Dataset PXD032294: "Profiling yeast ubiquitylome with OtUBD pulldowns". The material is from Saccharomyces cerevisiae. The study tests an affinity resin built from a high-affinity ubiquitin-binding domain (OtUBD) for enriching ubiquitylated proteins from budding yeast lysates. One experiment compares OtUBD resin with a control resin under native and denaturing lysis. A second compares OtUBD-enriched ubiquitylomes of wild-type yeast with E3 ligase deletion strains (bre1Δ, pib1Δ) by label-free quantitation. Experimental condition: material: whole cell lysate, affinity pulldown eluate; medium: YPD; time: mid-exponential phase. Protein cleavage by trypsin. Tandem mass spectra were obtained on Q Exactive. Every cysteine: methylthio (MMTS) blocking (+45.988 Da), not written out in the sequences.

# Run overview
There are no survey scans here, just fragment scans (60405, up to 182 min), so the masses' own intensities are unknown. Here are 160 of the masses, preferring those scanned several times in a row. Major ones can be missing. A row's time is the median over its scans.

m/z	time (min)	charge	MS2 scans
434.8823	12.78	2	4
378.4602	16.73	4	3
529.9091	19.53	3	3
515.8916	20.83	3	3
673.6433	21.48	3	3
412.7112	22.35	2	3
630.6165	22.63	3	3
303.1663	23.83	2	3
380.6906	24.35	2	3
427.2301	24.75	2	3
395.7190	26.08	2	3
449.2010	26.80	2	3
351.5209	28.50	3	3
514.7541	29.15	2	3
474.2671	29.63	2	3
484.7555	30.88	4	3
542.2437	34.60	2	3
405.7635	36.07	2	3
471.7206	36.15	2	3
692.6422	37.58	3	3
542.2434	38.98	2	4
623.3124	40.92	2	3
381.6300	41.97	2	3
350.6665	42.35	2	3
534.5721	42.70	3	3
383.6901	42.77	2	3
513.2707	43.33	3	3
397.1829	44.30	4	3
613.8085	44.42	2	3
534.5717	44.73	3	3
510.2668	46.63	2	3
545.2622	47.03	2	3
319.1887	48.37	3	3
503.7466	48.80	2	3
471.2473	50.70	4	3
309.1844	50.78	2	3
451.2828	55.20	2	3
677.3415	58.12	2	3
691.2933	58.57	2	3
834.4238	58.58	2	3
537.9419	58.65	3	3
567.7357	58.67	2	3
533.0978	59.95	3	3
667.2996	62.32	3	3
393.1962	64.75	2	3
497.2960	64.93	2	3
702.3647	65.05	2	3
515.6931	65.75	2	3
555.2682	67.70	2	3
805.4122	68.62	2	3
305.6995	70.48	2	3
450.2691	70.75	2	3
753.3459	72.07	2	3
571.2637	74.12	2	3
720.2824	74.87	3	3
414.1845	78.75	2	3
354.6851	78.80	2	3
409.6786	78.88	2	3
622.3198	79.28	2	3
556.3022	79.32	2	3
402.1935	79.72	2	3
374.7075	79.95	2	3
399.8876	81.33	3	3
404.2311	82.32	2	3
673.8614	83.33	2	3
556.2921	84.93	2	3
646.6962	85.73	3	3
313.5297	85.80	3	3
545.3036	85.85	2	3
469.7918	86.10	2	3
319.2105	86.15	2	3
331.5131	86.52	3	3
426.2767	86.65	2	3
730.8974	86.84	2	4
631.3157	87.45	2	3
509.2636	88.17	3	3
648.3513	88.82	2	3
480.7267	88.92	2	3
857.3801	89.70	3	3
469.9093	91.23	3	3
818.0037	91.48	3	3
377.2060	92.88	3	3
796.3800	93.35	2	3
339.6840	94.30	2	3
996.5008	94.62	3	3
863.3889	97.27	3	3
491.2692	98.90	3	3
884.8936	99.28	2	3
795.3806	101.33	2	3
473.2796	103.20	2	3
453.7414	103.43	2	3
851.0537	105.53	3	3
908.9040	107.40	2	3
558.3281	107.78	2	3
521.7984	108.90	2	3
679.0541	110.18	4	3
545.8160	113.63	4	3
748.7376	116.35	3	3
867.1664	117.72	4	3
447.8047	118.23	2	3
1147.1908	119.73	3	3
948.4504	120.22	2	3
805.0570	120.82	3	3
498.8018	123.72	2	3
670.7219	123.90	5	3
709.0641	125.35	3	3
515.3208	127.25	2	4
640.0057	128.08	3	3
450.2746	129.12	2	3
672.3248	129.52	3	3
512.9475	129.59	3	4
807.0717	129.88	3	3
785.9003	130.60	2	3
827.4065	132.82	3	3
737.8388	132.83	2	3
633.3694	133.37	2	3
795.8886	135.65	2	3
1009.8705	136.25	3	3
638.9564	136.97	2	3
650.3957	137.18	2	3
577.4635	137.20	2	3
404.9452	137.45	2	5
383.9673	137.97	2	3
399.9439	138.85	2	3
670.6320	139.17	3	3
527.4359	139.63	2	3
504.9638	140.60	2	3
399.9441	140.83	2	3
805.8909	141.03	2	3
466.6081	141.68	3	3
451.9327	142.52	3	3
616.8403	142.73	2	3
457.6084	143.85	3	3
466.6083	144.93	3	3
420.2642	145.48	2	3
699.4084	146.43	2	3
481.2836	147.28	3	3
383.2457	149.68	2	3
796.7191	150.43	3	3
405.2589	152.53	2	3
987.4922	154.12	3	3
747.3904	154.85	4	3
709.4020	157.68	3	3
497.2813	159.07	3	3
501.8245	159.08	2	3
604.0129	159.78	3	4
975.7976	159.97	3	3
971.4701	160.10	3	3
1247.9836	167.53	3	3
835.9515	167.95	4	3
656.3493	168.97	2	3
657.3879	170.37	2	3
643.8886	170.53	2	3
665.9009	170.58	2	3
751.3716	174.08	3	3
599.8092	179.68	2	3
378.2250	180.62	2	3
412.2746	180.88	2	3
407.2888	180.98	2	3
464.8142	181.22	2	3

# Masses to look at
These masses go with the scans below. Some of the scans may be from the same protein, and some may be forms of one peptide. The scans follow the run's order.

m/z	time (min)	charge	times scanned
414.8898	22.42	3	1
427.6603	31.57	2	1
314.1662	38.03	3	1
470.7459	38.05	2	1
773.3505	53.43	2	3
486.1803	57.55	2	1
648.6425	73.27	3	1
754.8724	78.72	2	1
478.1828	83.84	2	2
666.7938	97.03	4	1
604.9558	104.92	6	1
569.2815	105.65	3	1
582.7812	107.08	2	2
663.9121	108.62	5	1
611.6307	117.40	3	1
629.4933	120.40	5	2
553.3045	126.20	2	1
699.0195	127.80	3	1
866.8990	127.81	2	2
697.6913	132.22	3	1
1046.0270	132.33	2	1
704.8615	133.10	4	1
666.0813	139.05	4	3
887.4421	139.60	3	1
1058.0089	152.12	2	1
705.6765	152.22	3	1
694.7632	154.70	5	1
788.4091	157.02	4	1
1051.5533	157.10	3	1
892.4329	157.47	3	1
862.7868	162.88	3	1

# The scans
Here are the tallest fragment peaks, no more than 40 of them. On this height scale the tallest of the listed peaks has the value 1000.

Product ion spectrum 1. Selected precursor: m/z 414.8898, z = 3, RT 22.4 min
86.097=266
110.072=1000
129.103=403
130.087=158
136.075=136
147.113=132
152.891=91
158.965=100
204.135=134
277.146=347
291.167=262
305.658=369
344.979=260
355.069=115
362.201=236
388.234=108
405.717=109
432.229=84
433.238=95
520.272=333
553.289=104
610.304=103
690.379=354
Best hit: RSTAHGISAASGK, probability 99%
From: Inorganic phosphate transporter PHO84 (PHO84, P25297)
Interpreted peaks:
ion	m/z
y1	147.113
y2	204.135
y3	291.167
y4	362.201
y5	433.238
y6	520.272
y8	690.379
b5	553.289
b5²⁺	277.146
b6	610.304
b6²⁺	305.658
b8²⁺	405.717
y1-H2O	129.103
y1-NH3	130.087
b9-H2O²⁺	432.229
immonium L/I	86.097
immonium H	110.072

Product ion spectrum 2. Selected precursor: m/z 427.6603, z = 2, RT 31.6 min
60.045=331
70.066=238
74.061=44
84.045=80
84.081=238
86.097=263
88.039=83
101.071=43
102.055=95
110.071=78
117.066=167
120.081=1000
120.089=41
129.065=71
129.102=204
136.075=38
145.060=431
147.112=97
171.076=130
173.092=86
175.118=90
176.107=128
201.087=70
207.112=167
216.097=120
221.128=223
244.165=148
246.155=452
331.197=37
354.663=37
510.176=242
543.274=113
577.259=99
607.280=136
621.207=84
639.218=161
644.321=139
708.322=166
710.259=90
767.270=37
Best hit: SGAECDAR, probability 99%
From: Inorganic phosphate transporter PHO84 (PHO84, P25297)
Interpreted peaks:
ion	m/z
y1	175.118
y2	246.155
y4	510.176
y5	639.218
y6	710.259
y7	767.270
b2	145.060
b3	216.097
y5-H2O	621.207
a1	60.045
a2	117.066
immonium E-H2O	84.045
immonium D	88.039
immonium E	102.055

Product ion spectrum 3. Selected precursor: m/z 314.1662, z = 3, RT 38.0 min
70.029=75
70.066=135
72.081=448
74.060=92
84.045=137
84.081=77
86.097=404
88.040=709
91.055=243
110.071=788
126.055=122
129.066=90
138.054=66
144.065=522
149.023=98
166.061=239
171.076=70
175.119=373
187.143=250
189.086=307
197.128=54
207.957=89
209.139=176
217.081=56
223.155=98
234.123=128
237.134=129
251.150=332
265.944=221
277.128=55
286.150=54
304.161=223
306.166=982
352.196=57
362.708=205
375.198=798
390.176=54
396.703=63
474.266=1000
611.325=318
Best hit: DTIHVAER, probability 99%
From: Inorganic phosphate transporter PHO84 (PHO84, P25297)
Interpreted peaks:
ion	m/z
y1	175.119
y2	304.161
y3	375.198
y4	474.266
y5	611.325
y5²⁺	306.166
y6²⁺	362.708
b2	217.081
y2-H2O	286.150
a1	88.040
a2	189.086
internal HV-CO	209.139
internal IH-CO	223.155
internal HV	237.134
internal IH	251.150
internal TIH	352.196
immonium V	72.081
immonium T	74.060
immonium E-H2O	84.045
immonium L/I	86.097
immonium H	110.071

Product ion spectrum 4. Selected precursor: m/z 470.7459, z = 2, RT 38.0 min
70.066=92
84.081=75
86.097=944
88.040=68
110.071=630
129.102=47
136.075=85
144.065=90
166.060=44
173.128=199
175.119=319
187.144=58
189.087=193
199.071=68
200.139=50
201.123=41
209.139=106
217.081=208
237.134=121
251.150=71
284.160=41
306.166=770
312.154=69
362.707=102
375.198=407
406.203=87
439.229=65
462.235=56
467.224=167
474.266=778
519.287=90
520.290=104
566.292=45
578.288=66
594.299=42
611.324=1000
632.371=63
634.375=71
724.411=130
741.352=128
The same neutral mass as scan 3, at another charge and at about the same time. Recurring here: that scan's b2, y1, y3, y4, y5, y5²⁺ and y6²⁺.
Best hit: DTIHVAER, probability 99%
From: Inorganic phosphate transporter PHO84 (PHO84, P25297)
Interpreted peaks:
ion	m/z
y1	175.119
y3	375.198
y4	474.266
y5	611.324
y5²⁺	306.166
y6	724.411
y6²⁺	362.707
b2	217.081
b4	467.224
b5	566.292
y5-NH3	594.299
b2-H2O	199.071
b3-H2O	312.154
a1	88.040
a2	189.087
a4	439.229
parent-NH3²⁺	462.235
internal HV-CO	209.139
internal HV	237.134
internal IH	251.150
immonium L/I	86.097
immonium H	110.071

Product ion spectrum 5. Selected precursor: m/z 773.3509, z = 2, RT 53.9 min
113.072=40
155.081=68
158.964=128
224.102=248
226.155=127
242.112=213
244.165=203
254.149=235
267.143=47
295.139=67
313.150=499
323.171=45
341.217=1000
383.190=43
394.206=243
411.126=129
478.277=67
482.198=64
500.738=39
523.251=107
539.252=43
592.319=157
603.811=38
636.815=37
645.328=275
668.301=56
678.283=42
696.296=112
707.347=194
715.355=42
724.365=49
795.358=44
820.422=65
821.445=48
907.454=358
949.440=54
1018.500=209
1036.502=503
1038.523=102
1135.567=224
Best hit: AST[Phospho]AVESLDNHPPK, probability 75% or AS[Phospho]TAVESLDNHPPK, probability 20%
The fragments leave the site open.
From: Inorganic phosphate transporter PHO84 (PHO84, P25297)
Interpreted peaks (best match):
ion	m/z
y2	244.165
y3	341.217
y4	478.277
y5	592.319
y6	707.347
y7	820.422
y8	907.454
y9	1036.502
y10	1135.567
y11²⁺	603.811
b4	411.126
y2-H2O	226.155
y9-H2O	1018.500
y12-H3PO4²⁺	645.328
b3-H3PO4	242.112
b4-H3PO4	313.150
parent-H3PO4²⁺	724.365

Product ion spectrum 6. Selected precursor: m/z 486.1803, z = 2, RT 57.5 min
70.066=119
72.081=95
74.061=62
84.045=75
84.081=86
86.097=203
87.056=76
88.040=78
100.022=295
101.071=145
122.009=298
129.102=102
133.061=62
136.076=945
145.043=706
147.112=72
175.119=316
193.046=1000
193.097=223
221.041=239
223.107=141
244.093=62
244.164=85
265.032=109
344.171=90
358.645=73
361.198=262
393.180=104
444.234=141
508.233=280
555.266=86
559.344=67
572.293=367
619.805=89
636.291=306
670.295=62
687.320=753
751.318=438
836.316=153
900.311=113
Best hit: ACDQM[Oxidation]WR, probability 99%
From: Inorganic phosphate transporter PHO84 (PHO84, P25297)
Interpreted peaks:
ion	m/z
y1	175.119
y2	361.198
y3	508.233
y4	636.291
y5	751.318
y6	900.311
b2	221.041
y2-NH3	344.171
y3-CH4SO	444.234
y4-CH4SO	572.293
y5-CH4SO	687.320
y6-CH4SO	836.316
a2	193.046
immonium Q-NH3	84.045
immonium D	88.040
immonium Q	101.071

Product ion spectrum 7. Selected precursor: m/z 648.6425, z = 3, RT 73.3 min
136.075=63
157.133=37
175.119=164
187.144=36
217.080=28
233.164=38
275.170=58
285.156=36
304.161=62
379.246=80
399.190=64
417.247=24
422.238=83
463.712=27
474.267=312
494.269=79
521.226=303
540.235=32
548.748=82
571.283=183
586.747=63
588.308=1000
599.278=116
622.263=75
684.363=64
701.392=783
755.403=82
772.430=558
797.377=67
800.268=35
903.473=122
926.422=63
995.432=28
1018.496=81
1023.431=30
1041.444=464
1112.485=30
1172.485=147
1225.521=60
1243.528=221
Best hit: KIHDTSDEDMAINGLER, probability 99%
From: Inorganic phosphate transporter PHO84 (PHO84, P25297)
Interpreted peaks:
ion	m/z
y1	175.119
y2	304.161
y3	417.247
y4	474.267
y5	588.308
y6	701.392
y7	772.430
y8	903.473
y9	1018.496
b3	379.246
b4	494.269
b7	797.377
b7²⁺	399.190
b8	926.422
b8²⁺	463.712
b9	1041.444
b9²⁺	521.226
b10	1172.485
b10²⁺	586.747
b11	1243.528
b11²⁺	622.263
y5-NH3	571.283
y6-NH3	684.363
y7-NH3	755.403
b9-H2O	1023.431
b11-H2O	1225.521
internal DT	217.080
internal ING	285.156

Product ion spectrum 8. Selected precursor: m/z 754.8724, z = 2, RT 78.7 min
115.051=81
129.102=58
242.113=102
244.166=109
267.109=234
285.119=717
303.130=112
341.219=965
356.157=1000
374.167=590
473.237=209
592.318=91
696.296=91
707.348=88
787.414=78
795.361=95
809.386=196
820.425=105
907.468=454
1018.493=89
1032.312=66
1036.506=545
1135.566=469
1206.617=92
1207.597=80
Best hit: [Carbamyl]-ASTAVESLDNHPPK, probability 90%
From: Inorganic phosphate transporter PHO84 (PHO84, P25297)
Interpreted peaks:
ion	m/z
y2	244.166
y3	341.219
y5	592.318
y6	707.348
y7	820.425
y8	907.468
y9	1036.506
y10	1135.566
y11	1206.617
b1	115.051
b3	303.130
b4	374.167
b5	473.237
y1-H2O	129.102
y9-H2O	1018.493
b3-H2O	285.119
b4-H2O	356.157

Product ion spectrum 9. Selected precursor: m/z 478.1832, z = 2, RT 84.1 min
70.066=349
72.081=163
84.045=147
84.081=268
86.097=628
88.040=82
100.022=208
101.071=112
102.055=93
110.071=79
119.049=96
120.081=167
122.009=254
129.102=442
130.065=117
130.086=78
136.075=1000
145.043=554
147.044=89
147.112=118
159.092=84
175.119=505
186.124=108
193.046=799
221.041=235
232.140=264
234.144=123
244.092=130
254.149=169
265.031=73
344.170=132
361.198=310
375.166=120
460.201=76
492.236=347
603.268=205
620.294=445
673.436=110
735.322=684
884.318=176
Compared with scan 6, the neutral mass is about 15.99 Da lighter. The peaks in common include scan 6's b2, y1 and y2. Shifted by that mass: scan 6's y3 to 492.236, y4 to 620.294, y5 to 735.322, y6 to 884.318.
Best hit: ACDQMWR, probability 99%
From: Inorganic phosphate transporter PHO84 (PHO84, P25297)
Interpreted peaks:
ion	m/z
y1	175.119
y2	361.198
y3	492.236
y4	620.294
y5	735.322
y6	884.318
b2	221.041
y2-NH3	344.170
y4-NH3	603.268
a2	193.046
immonium Q-NH3	84.045
immonium D	88.040
immonium Q	101.071
immonium W	159.092

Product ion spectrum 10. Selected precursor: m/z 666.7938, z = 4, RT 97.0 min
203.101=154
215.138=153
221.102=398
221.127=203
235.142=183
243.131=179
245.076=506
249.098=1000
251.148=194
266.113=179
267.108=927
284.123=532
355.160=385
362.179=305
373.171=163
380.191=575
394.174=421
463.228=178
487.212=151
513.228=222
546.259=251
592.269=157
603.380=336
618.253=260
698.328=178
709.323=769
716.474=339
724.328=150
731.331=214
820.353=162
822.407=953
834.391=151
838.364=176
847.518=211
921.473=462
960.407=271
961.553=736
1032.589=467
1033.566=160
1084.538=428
Best hit: EHLTEGGNM[Oxidation]AFHNHLNDFAHIED, probability 85%
From: Inorganic phosphate transporter PHO84 (PHO84, P25297)
Interpreted peaks:
ion	m/z
y4	513.228
y6	731.331
y8	960.407
b2	267.108
b3	380.191
b7	724.328
b8	838.364
y2-H2O	245.076
b2-H2O	249.098
b3-H2O	362.179
b4-H2O	463.228
b5-H2O	592.269
b8-H2O	820.353

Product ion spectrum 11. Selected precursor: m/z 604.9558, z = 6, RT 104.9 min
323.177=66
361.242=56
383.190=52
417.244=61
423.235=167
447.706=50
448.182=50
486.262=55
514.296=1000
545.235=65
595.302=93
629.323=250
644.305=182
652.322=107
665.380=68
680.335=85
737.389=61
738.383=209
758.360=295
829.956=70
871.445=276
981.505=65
Best hit: SLHKEHLTEGGNM[Oxidation]AFHNHLNDFAHIEDPLER, probability 90%
From: Inorganic phosphate transporter PHO84 (PHO84, P25297)
Interpreted peaks:
ion	m/z
y3	417.244
y4	514.296
y5	629.323
y6	758.360
y7	871.445
b7²⁺	423.235
b11²⁺	595.302
b12²⁺	652.322
internal NDFA	448.182

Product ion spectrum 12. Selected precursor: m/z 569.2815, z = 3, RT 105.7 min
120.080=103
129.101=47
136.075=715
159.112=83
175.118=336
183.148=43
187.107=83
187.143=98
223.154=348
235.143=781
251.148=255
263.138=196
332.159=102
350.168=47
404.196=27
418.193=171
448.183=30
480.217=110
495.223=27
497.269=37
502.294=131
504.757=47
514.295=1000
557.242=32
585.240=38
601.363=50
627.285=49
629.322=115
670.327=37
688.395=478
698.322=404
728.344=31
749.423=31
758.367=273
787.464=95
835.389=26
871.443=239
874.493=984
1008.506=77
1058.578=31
Compared with scan 11, this peptide measures about 1918.87 Da lighter. Recurring here: scan 11's y4, y5, y6 and y7.
Best hit: HLNDFAHIEDPLER, probability 99%
From: Inorganic phosphate transporter PHO84 (PHO84, P25297)
Interpreted peaks:
ion	m/z
y1	175.118
y4	514.295
y5	629.322
y6	758.367
y7	871.443
y8	1008.506
y8²⁺	504.757
y12²⁺	728.344
b2	251.148
b4	480.217
b5	627.285
b6	698.322
b7²⁺	418.193
y4-NH3	497.269
a2	223.154
a6	670.327
internal NDFA	448.183
immonium F	120.080

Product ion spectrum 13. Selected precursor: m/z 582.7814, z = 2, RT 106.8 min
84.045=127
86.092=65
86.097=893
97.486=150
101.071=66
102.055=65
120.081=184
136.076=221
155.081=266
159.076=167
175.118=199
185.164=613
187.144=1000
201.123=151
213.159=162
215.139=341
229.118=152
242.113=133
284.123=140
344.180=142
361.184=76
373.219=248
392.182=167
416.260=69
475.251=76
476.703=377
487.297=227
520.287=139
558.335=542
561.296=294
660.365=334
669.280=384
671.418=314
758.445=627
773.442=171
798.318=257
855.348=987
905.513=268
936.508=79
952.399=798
Best hit: IVPGECFPTR, probability 99%
From: Inorganic phosphate transporter PHO84 (PHO84, P25297)
Interpreted peaks:
ion	m/z
y1	175.118
y3	373.219
y4	520.287
y5	669.280
y6	798.318
y7	855.348
y8	952.399
y8²⁺	476.703
b2	213.159
a2	185.164
internal PG	155.081
internal PGE	284.123
immonium E-H2O	84.045
immonium L/I	86.097
immonium E	102.055
immonium F	120.081

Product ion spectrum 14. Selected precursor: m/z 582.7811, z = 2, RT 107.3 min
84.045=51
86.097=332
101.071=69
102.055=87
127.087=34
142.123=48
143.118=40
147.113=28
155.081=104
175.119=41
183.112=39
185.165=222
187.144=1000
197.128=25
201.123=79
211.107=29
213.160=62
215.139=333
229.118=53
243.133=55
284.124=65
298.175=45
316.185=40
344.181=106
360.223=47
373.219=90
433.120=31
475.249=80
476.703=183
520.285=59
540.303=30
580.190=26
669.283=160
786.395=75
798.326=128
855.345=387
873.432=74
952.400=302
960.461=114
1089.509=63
The same precursor as scan 13. Shared peaks include that scan's y1, y3, y4, y5, y6, y7, y8 and y8²⁺.
Best hit: IVPGECFPTR, probability 99%
From: Inorganic phosphate transporter PHO84 (PHO84, P25297)
Interpreted peaks:
ion	m/z
y1	175.119
y3	373.219
y4	520.285
y5	669.283
y6	798.326
y7	855.345
y8	952.400
y8²⁺	476.703
b2	213.160
a2	185.165
internal PG-CO	127.087
internal PG	155.081
internal VP	197.128
internal PGE	284.124
internal PGEC	433.120
internal PGECF	580.190
immonium E-H2O	84.045
immonium L/I	86.097
immonium E	102.055

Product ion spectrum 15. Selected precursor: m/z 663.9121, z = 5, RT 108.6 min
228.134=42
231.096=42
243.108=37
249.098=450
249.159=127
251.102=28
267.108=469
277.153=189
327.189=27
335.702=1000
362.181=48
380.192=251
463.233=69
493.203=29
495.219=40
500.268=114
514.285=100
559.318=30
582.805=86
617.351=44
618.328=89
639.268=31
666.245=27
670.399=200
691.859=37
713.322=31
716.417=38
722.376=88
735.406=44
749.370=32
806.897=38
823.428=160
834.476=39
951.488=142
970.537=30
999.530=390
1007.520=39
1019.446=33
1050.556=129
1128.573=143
Best hit: EHLTEGGNM[Oxidation]AFHNHLNDFAHIEDPLERR, probability 90%
From: Inorganic phosphate transporter PHO84 (PHO84, P25297)
Interpreted peaks:
ion	m/z
y5	670.399
y5²⁺	335.702
y8²⁺	514.285
y9²⁺	582.805
y10²⁺	618.328
y11²⁺	691.859
y12²⁺	749.370
b2	267.108
b3	380.192
b9²⁺	493.203
y5-NH3²⁺	327.189
b2-H2O	249.098
b3-H2O	362.181
b4-H2O	463.233
internal LN	228.134
internal TE	231.096
internal HIED	495.219

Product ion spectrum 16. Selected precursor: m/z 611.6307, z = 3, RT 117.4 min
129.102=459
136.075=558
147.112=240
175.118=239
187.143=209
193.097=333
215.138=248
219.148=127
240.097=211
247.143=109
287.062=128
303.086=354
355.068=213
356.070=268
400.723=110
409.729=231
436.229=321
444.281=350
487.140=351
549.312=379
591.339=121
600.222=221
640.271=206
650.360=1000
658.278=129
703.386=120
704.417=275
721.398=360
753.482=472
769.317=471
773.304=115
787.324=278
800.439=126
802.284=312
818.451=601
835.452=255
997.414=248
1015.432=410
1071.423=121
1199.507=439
Best hit: ELYHDEIDPATLNFR, probability 99%
From: Inorganic phosphate transporter PHO84 (PHO84, P25297)
Interpreted peaks:
ion	m/z
y1	175.118
y3	436.229
y4	549.312
y5	650.360
y6	721.398
y7	818.451
y7²⁺	409.729
b5	658.278
b6	787.324
b8	1015.432
y6-H2O	703.386
y7-H2O	800.439
y7-H2O²⁺	400.723
b5-H2O	640.271
b6-H2O	769.317
a2	215.138
immonium Y	136.075

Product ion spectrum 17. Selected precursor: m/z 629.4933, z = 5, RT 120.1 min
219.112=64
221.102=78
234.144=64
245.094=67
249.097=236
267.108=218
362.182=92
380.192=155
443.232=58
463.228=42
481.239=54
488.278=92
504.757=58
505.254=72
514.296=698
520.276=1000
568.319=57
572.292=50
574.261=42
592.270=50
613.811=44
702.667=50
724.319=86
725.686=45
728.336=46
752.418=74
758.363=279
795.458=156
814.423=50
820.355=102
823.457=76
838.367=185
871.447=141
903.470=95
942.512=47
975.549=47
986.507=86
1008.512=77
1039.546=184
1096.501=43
Compared with scan 12, the neutral mass is about 1437.61 Da heavier. The peaks in common include scan 12's y4, y6, y7, y8, y8²⁺ and y12²⁺.
Best hit: EHLTEGGNMAFHNHLNDFAHIEDPLER, probability 90%
From: Inorganic phosphate transporter PHO84 (PHO84, P25297)
Interpreted peaks:
ion	m/z
y4	514.296
y6	758.363
y7	871.447
y8	1008.512
y8²⁺	504.757
y10²⁺	613.811
y12²⁺	728.336
y18³⁺	725.686
b2	267.108
b3	380.192
b4	481.239
b7	724.319
b8	838.367
b2-H2O	249.097
b3-H2O	362.182
b4-H2O	463.228
b5-H2O	592.270
b8-H2O	820.355
internal AF	219.112
y8²⁺ M+1	505.254

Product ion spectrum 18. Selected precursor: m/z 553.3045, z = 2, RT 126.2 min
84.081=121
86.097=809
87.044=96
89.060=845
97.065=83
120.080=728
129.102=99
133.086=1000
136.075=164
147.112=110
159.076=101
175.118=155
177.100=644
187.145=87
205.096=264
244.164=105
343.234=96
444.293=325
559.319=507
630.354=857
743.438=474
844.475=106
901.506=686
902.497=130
Best hit: GFGTLADIVGR, probability 99%
From: Inorganic phosphate transporter PHO84 (PHO84, P25297)
Interpreted peaks:
ion	m/z
y1	175.118
y4	444.293
y5	559.319
y6	630.354
y7	743.438
y9	901.506
b2	205.096
a2	177.100
internal GT	159.076
immonium L/I	86.097
immonium F	120.080

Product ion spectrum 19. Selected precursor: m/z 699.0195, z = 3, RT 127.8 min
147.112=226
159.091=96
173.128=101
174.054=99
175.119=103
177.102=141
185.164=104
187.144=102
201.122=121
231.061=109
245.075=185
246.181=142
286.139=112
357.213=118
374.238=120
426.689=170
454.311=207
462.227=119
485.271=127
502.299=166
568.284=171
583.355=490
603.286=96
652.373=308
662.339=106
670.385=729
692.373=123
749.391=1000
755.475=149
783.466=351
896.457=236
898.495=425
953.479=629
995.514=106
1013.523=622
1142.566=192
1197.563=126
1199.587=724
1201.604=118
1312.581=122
Best hit: RLALESIDDEGFGW[Trp->Kynurenin]QQVK, probability 90%
From: Inorganic phosphate transporter PHO84 (PHO84, P25297)
Interpreted peaks:
ion	m/z
y1	147.112
y2	246.181
y3	374.238
y4	502.299
y5	692.373
y6	749.391
y7	896.457
y8	953.479
y10	1197.563
y11	1312.581
b4	454.311
b5	583.355
b6	670.385
b7	783.466
b8	898.495
b9	1013.523
b10	1142.566
b11	1199.587
y3-NH3	357.213
y4-NH3	485.271
b6-H2O	652.373
b9-H2O	995.514
a7	755.475
internal SI-CO	173.128
internal SI	201.122
internal DD	231.061
internal DE	245.075
immonium W	159.091

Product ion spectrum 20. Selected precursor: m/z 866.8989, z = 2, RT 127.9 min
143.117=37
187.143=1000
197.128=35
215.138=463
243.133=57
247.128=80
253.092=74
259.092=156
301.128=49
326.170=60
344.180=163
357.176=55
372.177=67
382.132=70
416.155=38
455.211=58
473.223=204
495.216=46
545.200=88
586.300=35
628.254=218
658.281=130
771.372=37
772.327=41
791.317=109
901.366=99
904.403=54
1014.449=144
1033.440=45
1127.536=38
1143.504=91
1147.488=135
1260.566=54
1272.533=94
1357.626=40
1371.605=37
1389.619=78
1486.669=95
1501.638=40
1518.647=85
Best hit: TLEEINELYHDEID, probability 99%
From: Inorganic phosphate transporter PHO84 (PHO84, P25297)
Interpreted peaks:
ion	m/z
y2	247.128
y5	628.254
y6	791.317
y7	904.403
y8	1033.440
y9	1147.488
y10	1260.566
y11	1389.619
y12	1518.647
b2	215.138
b3	344.180
b4	473.223
b5	586.300
b11	1357.626
b12	1486.669
y11-H2O	1371.605
y12-NH3	1501.638
b2-H2O	197.128
b3-H2O	326.170
b4-H2O	455.211
a2	187.143
internal LE	243.133
internal HD	253.092
internal EE	259.092
internal YH	301.128
internal EIN	357.176
internal LEE	372.177
internal HDE	382.132
internal YHD	416.155
internal HDEI	495.216
internal YHDE	545.200

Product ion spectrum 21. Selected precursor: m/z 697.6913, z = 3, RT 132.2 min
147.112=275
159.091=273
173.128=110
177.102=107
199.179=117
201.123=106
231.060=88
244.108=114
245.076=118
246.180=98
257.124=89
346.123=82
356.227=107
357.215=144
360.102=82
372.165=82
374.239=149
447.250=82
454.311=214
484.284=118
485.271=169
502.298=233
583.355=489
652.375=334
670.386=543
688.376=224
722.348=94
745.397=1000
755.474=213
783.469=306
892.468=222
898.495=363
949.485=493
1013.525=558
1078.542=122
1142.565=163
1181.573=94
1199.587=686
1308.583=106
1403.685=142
Relative to scan 19, this peptide measures about 3.98 Da lighter. Shared peaks include that scan's b8, b9, b10, b11, y1, y2, y3 and y4. Moved by the same mass: scan 19's y5 to 688.376, y6 to 745.397, y7 to 892.468, y8 to 949.485, y11 to 1308.583.
Best hit: RLALESIDDEGFGWQQVK, probability 99%
From: Inorganic phosphate transporter PHO84 (PHO84, P25297)
Interpreted peaks:
ion	m/z
y1	147.112
y2	246.180
y3	374.239
y4	502.298
y5	688.376
y6	745.397
y7	892.468
y8	949.485
y11	1308.583
b4	454.311
b5	583.355
b6	670.386
b7	783.469
b8	898.495
b9	1013.525
b10	1142.565
b11	1199.587
b13	1403.685
y3-H2O	356.227
y3-NH3	357.215
y4-H2O	484.284
y4-NH3	485.271
b6-H2O	652.375
b11-H2O	1181.573
a7	755.474
internal SI-CO	173.128
internal SI	201.123
internal DD	231.060
internal GW	244.108
internal DE	245.076
internal QQ	257.124
internal DDE	360.102
internal GWQ	372.165
immonium W	159.091

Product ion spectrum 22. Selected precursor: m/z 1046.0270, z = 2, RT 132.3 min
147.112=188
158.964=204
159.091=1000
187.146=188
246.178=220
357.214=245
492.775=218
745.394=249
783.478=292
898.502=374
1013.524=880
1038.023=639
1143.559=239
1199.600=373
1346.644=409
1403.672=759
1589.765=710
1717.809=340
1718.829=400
The same neutral mass as scan 21, at another charge and at about the same time. Shared peaks include scan 21's b7, b8, b9, b11, b13, y1, y2 and y6.
Best hit: RLALESIDDEGFGWQQVK, probability 99%
From: Inorganic phosphate transporter PHO84 (PHO84, P25297)
Interpreted peaks:
ion	m/z
y1	147.112
y2	246.178
y6	745.394
b7	783.478
b8	898.502
b9	1013.524
b11	1199.600
b12	1346.644
b13	1403.672
b14	1589.765
b15	1717.809
y3-NH3	357.214
immonium W	159.091

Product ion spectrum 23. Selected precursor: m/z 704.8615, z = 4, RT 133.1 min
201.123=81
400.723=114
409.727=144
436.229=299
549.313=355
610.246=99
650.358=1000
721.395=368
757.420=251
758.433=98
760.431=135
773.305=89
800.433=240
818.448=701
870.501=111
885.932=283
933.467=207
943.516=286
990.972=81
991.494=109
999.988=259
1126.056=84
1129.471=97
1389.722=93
Relative to scan 16, this peptide measures about 983.55 Da heavier. The peaks in common include scan 16's y3, y4, y5, y6, y7 and y7²⁺.
Best hit: RKTLEEINELYHDEIDPATLNFR, probability 90%
From: Inorganic phosphate transporter PHO84 (PHO84, P25297)
Interpreted peaks:
ion	m/z
y3	436.229
y4	549.313
y5	650.358
y6	721.395
y7	818.448
y7²⁺	409.727
y8	933.467
b6	757.420
b7	870.501
b11	1389.722
b14²⁺	885.932
b16²⁺	999.988
y7-H2O	800.433
y7-H2O²⁺	400.723

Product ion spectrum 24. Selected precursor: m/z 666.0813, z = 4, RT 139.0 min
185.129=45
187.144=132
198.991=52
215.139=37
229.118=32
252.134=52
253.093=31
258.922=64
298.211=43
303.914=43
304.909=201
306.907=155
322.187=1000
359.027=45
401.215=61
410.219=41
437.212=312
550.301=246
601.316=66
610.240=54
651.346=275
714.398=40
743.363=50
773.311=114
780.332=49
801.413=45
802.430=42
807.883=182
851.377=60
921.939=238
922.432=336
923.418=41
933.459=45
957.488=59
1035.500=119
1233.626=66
Best hit: KTLEEINELYHDEIDPATLN[Deamidated]FR, probability 99%
From: Inorganic phosphate transporter PHO84 (PHO84, P25297)
Interpreted peaks:
ion	m/z
y2	322.187
y3	437.212
y4	550.301
y5	651.346
y7²⁺	410.219
b5	601.316
b6	714.398
b8	957.488
b10	1233.626
b12²⁺	743.363
b13²⁺	807.883
b15²⁺	921.939
y7-H2O	801.413
y7-H2O²⁺	401.215
internal TL-CO	187.144
internal TL	215.139
internal ID	229.118
internal HD	253.093

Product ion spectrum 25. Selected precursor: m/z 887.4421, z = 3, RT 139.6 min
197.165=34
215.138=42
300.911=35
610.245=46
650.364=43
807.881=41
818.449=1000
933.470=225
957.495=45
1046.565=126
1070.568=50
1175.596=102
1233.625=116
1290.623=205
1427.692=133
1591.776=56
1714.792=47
Compared with scan 24, the neutral mass is about 0.99 Da lighter. Shared peaks include scan 24's b8, b10 and b13²⁺. Shifted by that mass: that scan's y5 to 650.364.
Best hit: KTLEEINELYHDEIDPATLNFR, probability 90%
From: Inorganic phosphate transporter PHO84 (PHO84, P25297)
Interpreted peaks:
ion	m/z
y5	650.364
y7	818.449
y8	933.470
y9	1046.565
y10	1175.596
y11	1290.623
y12	1427.692
b8	957.495
b9	1070.568
b10	1233.625
b13²⁺	807.881
internal TL	215.138

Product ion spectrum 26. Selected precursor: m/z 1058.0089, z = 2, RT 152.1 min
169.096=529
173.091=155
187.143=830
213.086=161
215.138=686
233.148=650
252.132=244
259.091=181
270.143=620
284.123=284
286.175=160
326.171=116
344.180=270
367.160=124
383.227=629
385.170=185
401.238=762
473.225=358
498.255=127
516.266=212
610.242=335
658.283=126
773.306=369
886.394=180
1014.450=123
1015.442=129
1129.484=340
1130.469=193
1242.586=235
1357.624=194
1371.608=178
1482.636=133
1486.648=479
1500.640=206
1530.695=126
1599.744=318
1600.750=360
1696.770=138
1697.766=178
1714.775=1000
Against scan 20, this peptide measures about 382.22 Da heavier. Shared peaks include that scan's b2, b3, b4, b11 and b12.
Best hit: TLEEINELYHDEIDPATL, probability 99%
From: Inorganic phosphate transporter PHO84 (PHO84, P25297)
Interpreted peaks:
ion	m/z
y2	233.148
y4	401.238
y5	516.266
b2	215.138
b3	344.180
b4	473.225
b10	1242.586
b11	1357.624
b12	1486.648
b13	1599.744
b14	1714.775
y3-H2O	286.175
y4-H2O	383.227
y5-H2O	498.255
b3-H2O	326.171
b14-H2O	1696.770
a2	187.143
internal PA	169.096
internal AT	173.091
internal DP	213.086
internal PAT-H2O	252.132
internal EE	259.091
internal PAT	270.143
internal DPA	284.123
internal DPAT	385.170
b13 M+1	1600.750
b14-H2O M+1	1697.766

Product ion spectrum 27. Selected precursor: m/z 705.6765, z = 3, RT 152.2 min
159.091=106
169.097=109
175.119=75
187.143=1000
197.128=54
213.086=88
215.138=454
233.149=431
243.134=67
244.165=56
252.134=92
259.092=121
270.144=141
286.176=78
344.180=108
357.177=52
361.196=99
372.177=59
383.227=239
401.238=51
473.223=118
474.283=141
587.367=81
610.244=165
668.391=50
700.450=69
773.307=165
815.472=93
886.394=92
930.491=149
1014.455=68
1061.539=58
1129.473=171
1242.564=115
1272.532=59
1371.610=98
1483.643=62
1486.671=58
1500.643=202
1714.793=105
Same neutral mass as scan 26, at another charge and at about the same time. The peaks in common include that scan's b2, b3, b4, b12, y2 and y4.
Best hit: TLEEINELYHDEIDPATL, probability 90%
From: Inorganic phosphate transporter PHO84 (PHO84, P25297)
Interpreted peaks:
ion	m/z
y2	233.149
y4	401.238
b2	215.138
b3	344.180
b4	473.223
b12	1486.671
y3-H2O	286.176
y4-H2O	383.227
b2-H2O	197.128
a2	187.143
internal PA	169.097
internal DP	213.086
internal LE	243.134
internal PAT-H2O	252.134
internal EE	259.092
internal PAT	270.144
internal EIN	357.177
internal LEE	372.177

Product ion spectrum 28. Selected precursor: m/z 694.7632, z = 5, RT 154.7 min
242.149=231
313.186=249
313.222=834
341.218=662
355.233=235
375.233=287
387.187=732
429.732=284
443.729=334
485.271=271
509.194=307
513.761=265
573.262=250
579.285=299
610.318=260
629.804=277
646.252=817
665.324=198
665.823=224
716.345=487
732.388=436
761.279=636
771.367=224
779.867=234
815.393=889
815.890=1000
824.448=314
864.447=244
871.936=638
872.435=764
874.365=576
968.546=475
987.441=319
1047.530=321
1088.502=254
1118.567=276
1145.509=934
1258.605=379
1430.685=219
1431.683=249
Best hit: YRSTAHGISAASGKVGAIIAQTALGTLIDHNCAR, probability 99%
From: Inorganic phosphate transporter PHO84 (PHO84, P25297)
Interpreted peaks:
ion	m/z
y4	509.194
y5	646.252
y6	761.279
y7	874.365
y8	987.441
y9	1088.502
y10	1145.509
y10²⁺	573.262
y11	1258.605
y11²⁺	629.804
y12²⁺	665.324
y13	1430.685
y14²⁺	779.867
y15²⁺	815.393
y16²⁺	871.936
b5	579.285
b6	716.345
b7²⁺	387.187
b8²⁺	443.729
y14-NH3²⁺	771.367
b10-H2O²⁺	513.761
internal GAI	242.149
internal IAQ	313.186
internal VGAI	341.218
internal GAII	355.233
y12²⁺ M+1	665.823
y15²⁺ M+1	815.890
y16²⁺ M+1	872.435
y13 M+1	1431.683

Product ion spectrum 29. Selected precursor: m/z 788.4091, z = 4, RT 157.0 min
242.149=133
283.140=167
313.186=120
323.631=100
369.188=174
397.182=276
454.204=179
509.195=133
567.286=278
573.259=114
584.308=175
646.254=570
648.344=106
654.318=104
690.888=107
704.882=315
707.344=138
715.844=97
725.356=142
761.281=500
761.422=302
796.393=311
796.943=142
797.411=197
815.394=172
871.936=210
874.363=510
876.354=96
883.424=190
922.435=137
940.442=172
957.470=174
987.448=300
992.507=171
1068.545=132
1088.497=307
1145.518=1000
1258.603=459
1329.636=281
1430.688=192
Relative to scan 28, this peptide measures about 319.17 Da lighter. The peaks in common include scan 28's y8, y9, y10, y10²⁺, y11, y13, y15²⁺ and y16²⁺. Moved by the same mass: that scan's b6 to 397.182 (b4 here).
Best hit: STAHGISAASGKVGAIIAQTALGTLIDHNCAR, probability 99%
From: Inorganic phosphate transporter PHO84 (PHO84, P25297)
Interpreted peaks:
ion	m/z
y4	509.195
y5	646.254
y5²⁺	323.631
y6	761.281
y7	874.363
y8	987.448
y9	1088.497
y10	1145.518
y10²⁺	573.259
y11	1258.603
y12	1329.636
y13	1430.688
y13²⁺	715.844
y15²⁺	815.394
y16²⁺	871.936
y19²⁺	992.507
b4	397.182
b5	454.204
b6	567.286
b7	654.318
b8	725.356
b9	796.393
b10	883.424
b11	940.442
b12	1068.545
b13²⁺	584.308
b15²⁺	648.344
b16²⁺	704.882
b17²⁺	761.422
b18²⁺	796.943
b8-H2O	707.344
b11-H2O	922.435
a4	369.188
internal GAI	242.149
internal IAQ	313.186

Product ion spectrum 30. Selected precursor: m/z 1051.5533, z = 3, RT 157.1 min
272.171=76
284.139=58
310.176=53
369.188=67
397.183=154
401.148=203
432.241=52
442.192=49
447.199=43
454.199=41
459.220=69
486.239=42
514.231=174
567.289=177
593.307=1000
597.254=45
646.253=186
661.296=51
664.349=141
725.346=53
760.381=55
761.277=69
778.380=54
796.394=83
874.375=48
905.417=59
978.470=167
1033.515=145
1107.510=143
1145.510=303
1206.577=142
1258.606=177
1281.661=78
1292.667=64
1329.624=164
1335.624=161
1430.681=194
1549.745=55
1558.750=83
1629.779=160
Best hit: STAHGISAASGKVGAIIAQTALGTLIDHNCAR picked at isotope +2, probability 90%
From: Inorganic phosphate transporter PHO84 (PHO84, P25297)
Interpreted peaks:
ion	m/z
y5	646.253
y6	761.277
y7	874.375
y10	1145.510
y11	1258.606
y12	1329.624
y13	1430.681
y14	1558.750
y15	1629.779
y26²⁺	1292.667
b4	397.183
b5	454.199
b6	567.289
b8	725.346
b9	796.394
y20-NH3²⁺	1033.515
b9-H2O	778.380
a4	369.188

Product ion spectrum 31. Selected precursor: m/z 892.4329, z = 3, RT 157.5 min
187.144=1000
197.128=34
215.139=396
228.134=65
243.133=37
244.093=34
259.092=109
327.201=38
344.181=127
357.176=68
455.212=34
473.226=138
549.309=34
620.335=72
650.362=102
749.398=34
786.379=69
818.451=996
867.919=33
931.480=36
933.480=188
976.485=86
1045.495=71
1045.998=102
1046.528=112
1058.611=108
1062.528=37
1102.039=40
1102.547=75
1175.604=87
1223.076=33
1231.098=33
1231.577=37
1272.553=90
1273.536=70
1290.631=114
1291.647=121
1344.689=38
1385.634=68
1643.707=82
Best hit: KTLEEINEQYHDEIDPATLNFR, probability 90%
From: a variant or close relative of Inorganic phosphate transporter PHO84 (PHO84, P25297)
Interpreted peaks:
ion	m/z
y4	549.309
y5	650.362
y7	818.451
y8	933.480
y10	1175.604
y11	1290.631
b10-NH3	1231.577
internal TLE	344.181
internal EIN	357.176
internal EIDP	455.212
internal TLEE	473.226

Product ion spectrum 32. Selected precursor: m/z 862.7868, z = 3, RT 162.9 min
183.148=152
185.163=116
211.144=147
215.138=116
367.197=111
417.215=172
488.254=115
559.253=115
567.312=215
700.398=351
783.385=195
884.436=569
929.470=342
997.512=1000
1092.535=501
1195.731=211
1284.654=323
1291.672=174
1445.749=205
Best hit: IVM[Oxidation]GIGIGGDYPLSSIITSEFATTK, probability 90%
From: Inorganic phosphate transporter PHO84 (PHO84, P25297)
Interpreted peaks:
ion	m/z
y5	567.312
y7	783.385
y8	884.436
y9	997.512
y12	1284.654
b4	417.215
b7	700.398
b10	929.470
b11	1092.535
a2	185.163
internal PL-CO	183.148
internal PL	211.144
internal IT	215.138

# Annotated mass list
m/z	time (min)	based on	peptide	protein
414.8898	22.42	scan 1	RSTAHGISAASGK	PHO84
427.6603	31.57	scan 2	SGAECDAR	PHO84
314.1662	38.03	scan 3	DTIHVAER	PHO84
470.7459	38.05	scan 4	DTIHVAER	PHO84
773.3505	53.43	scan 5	AST[Phospho]AVESLDNHPPK (site uncertain)	PHO84
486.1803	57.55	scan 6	ACDQM[Oxidation]WR	PHO84
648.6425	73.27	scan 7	KIHDTSDEDMAINGLER	PHO84
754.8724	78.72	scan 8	[Carbamyl]-ASTAVESLDNHPPK	PHO84
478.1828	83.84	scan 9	ACDQMWR	PHO84
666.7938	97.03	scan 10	EHLTEGGNM[Oxidation]AFHNHLNDFAHIED	PHO84
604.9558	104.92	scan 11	SLHKEHLTEGGNM[Oxidation]AFHNHLNDFAHIEDPLER	PHO84
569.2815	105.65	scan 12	HLNDFAHIEDPLER	PHO84
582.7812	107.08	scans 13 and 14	IVPGECFPTR	PHO84
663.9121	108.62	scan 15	EHLTEGGNM[Oxidation]AFHNHLNDFAHIEDPLERR	PHO84
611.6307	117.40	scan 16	ELYHDEIDPATLNFR	PHO84
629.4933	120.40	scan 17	EHLTEGGNMAFHNHLNDFAHIEDPLER	PHO84
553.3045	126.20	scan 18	GFGTLADIVGR	PHO84
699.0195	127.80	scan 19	RLALESIDDEGFGW[Trp->Kynurenin]QQVK	PHO84
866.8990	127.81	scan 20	TLEEINELYHDEID	PHO84
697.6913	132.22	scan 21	RLALESIDDEGFGWQQVK	PHO84
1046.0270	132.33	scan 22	RLALESIDDEGFGWQQVK	PHO84
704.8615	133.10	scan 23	RKTLEEINELYHDEIDPATLNFR	PHO84
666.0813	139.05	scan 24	KTLEEINELYHDEIDPATLN[Deamidated]FR	PHO84
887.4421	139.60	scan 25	KTLEEINELYHDEIDPATLNFR	PHO84
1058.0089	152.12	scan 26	TLEEINELYHDEIDPATL	PHO84
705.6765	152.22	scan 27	TLEEINELYHDEIDPATL	PHO84
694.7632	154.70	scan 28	YRSTAHGISAASGKVGAIIAQTALGTLIDHNCAR	PHO84
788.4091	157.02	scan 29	STAHGISAASGKVGAIIAQTALGTLIDHNCAR	PHO84
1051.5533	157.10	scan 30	STAHGISAASGKVGAIIAQTALGTLIDHNCAR picked at isotope +2	PHO84
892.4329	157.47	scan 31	KTLEEINEQYHDEIDPATLNFR	a variant or close relative of PHO84
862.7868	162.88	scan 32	IVM[Oxidation]GIGIGGDYPLSSIITSEFATTK	PHO84

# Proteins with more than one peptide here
- Scans 1, 2, 3, 4, 5, 6, 7, 8, 9, 10, 11, 12, 13, 14, 15, 16, 17, 18, 19, 20, 21, 22, 23, 24, 25, 26, 27, 28, 29, 30, 31 and 32: 23 peptides of Inorganic phosphate transporter PHO84 (PHO84, P25297) or of its close relatives.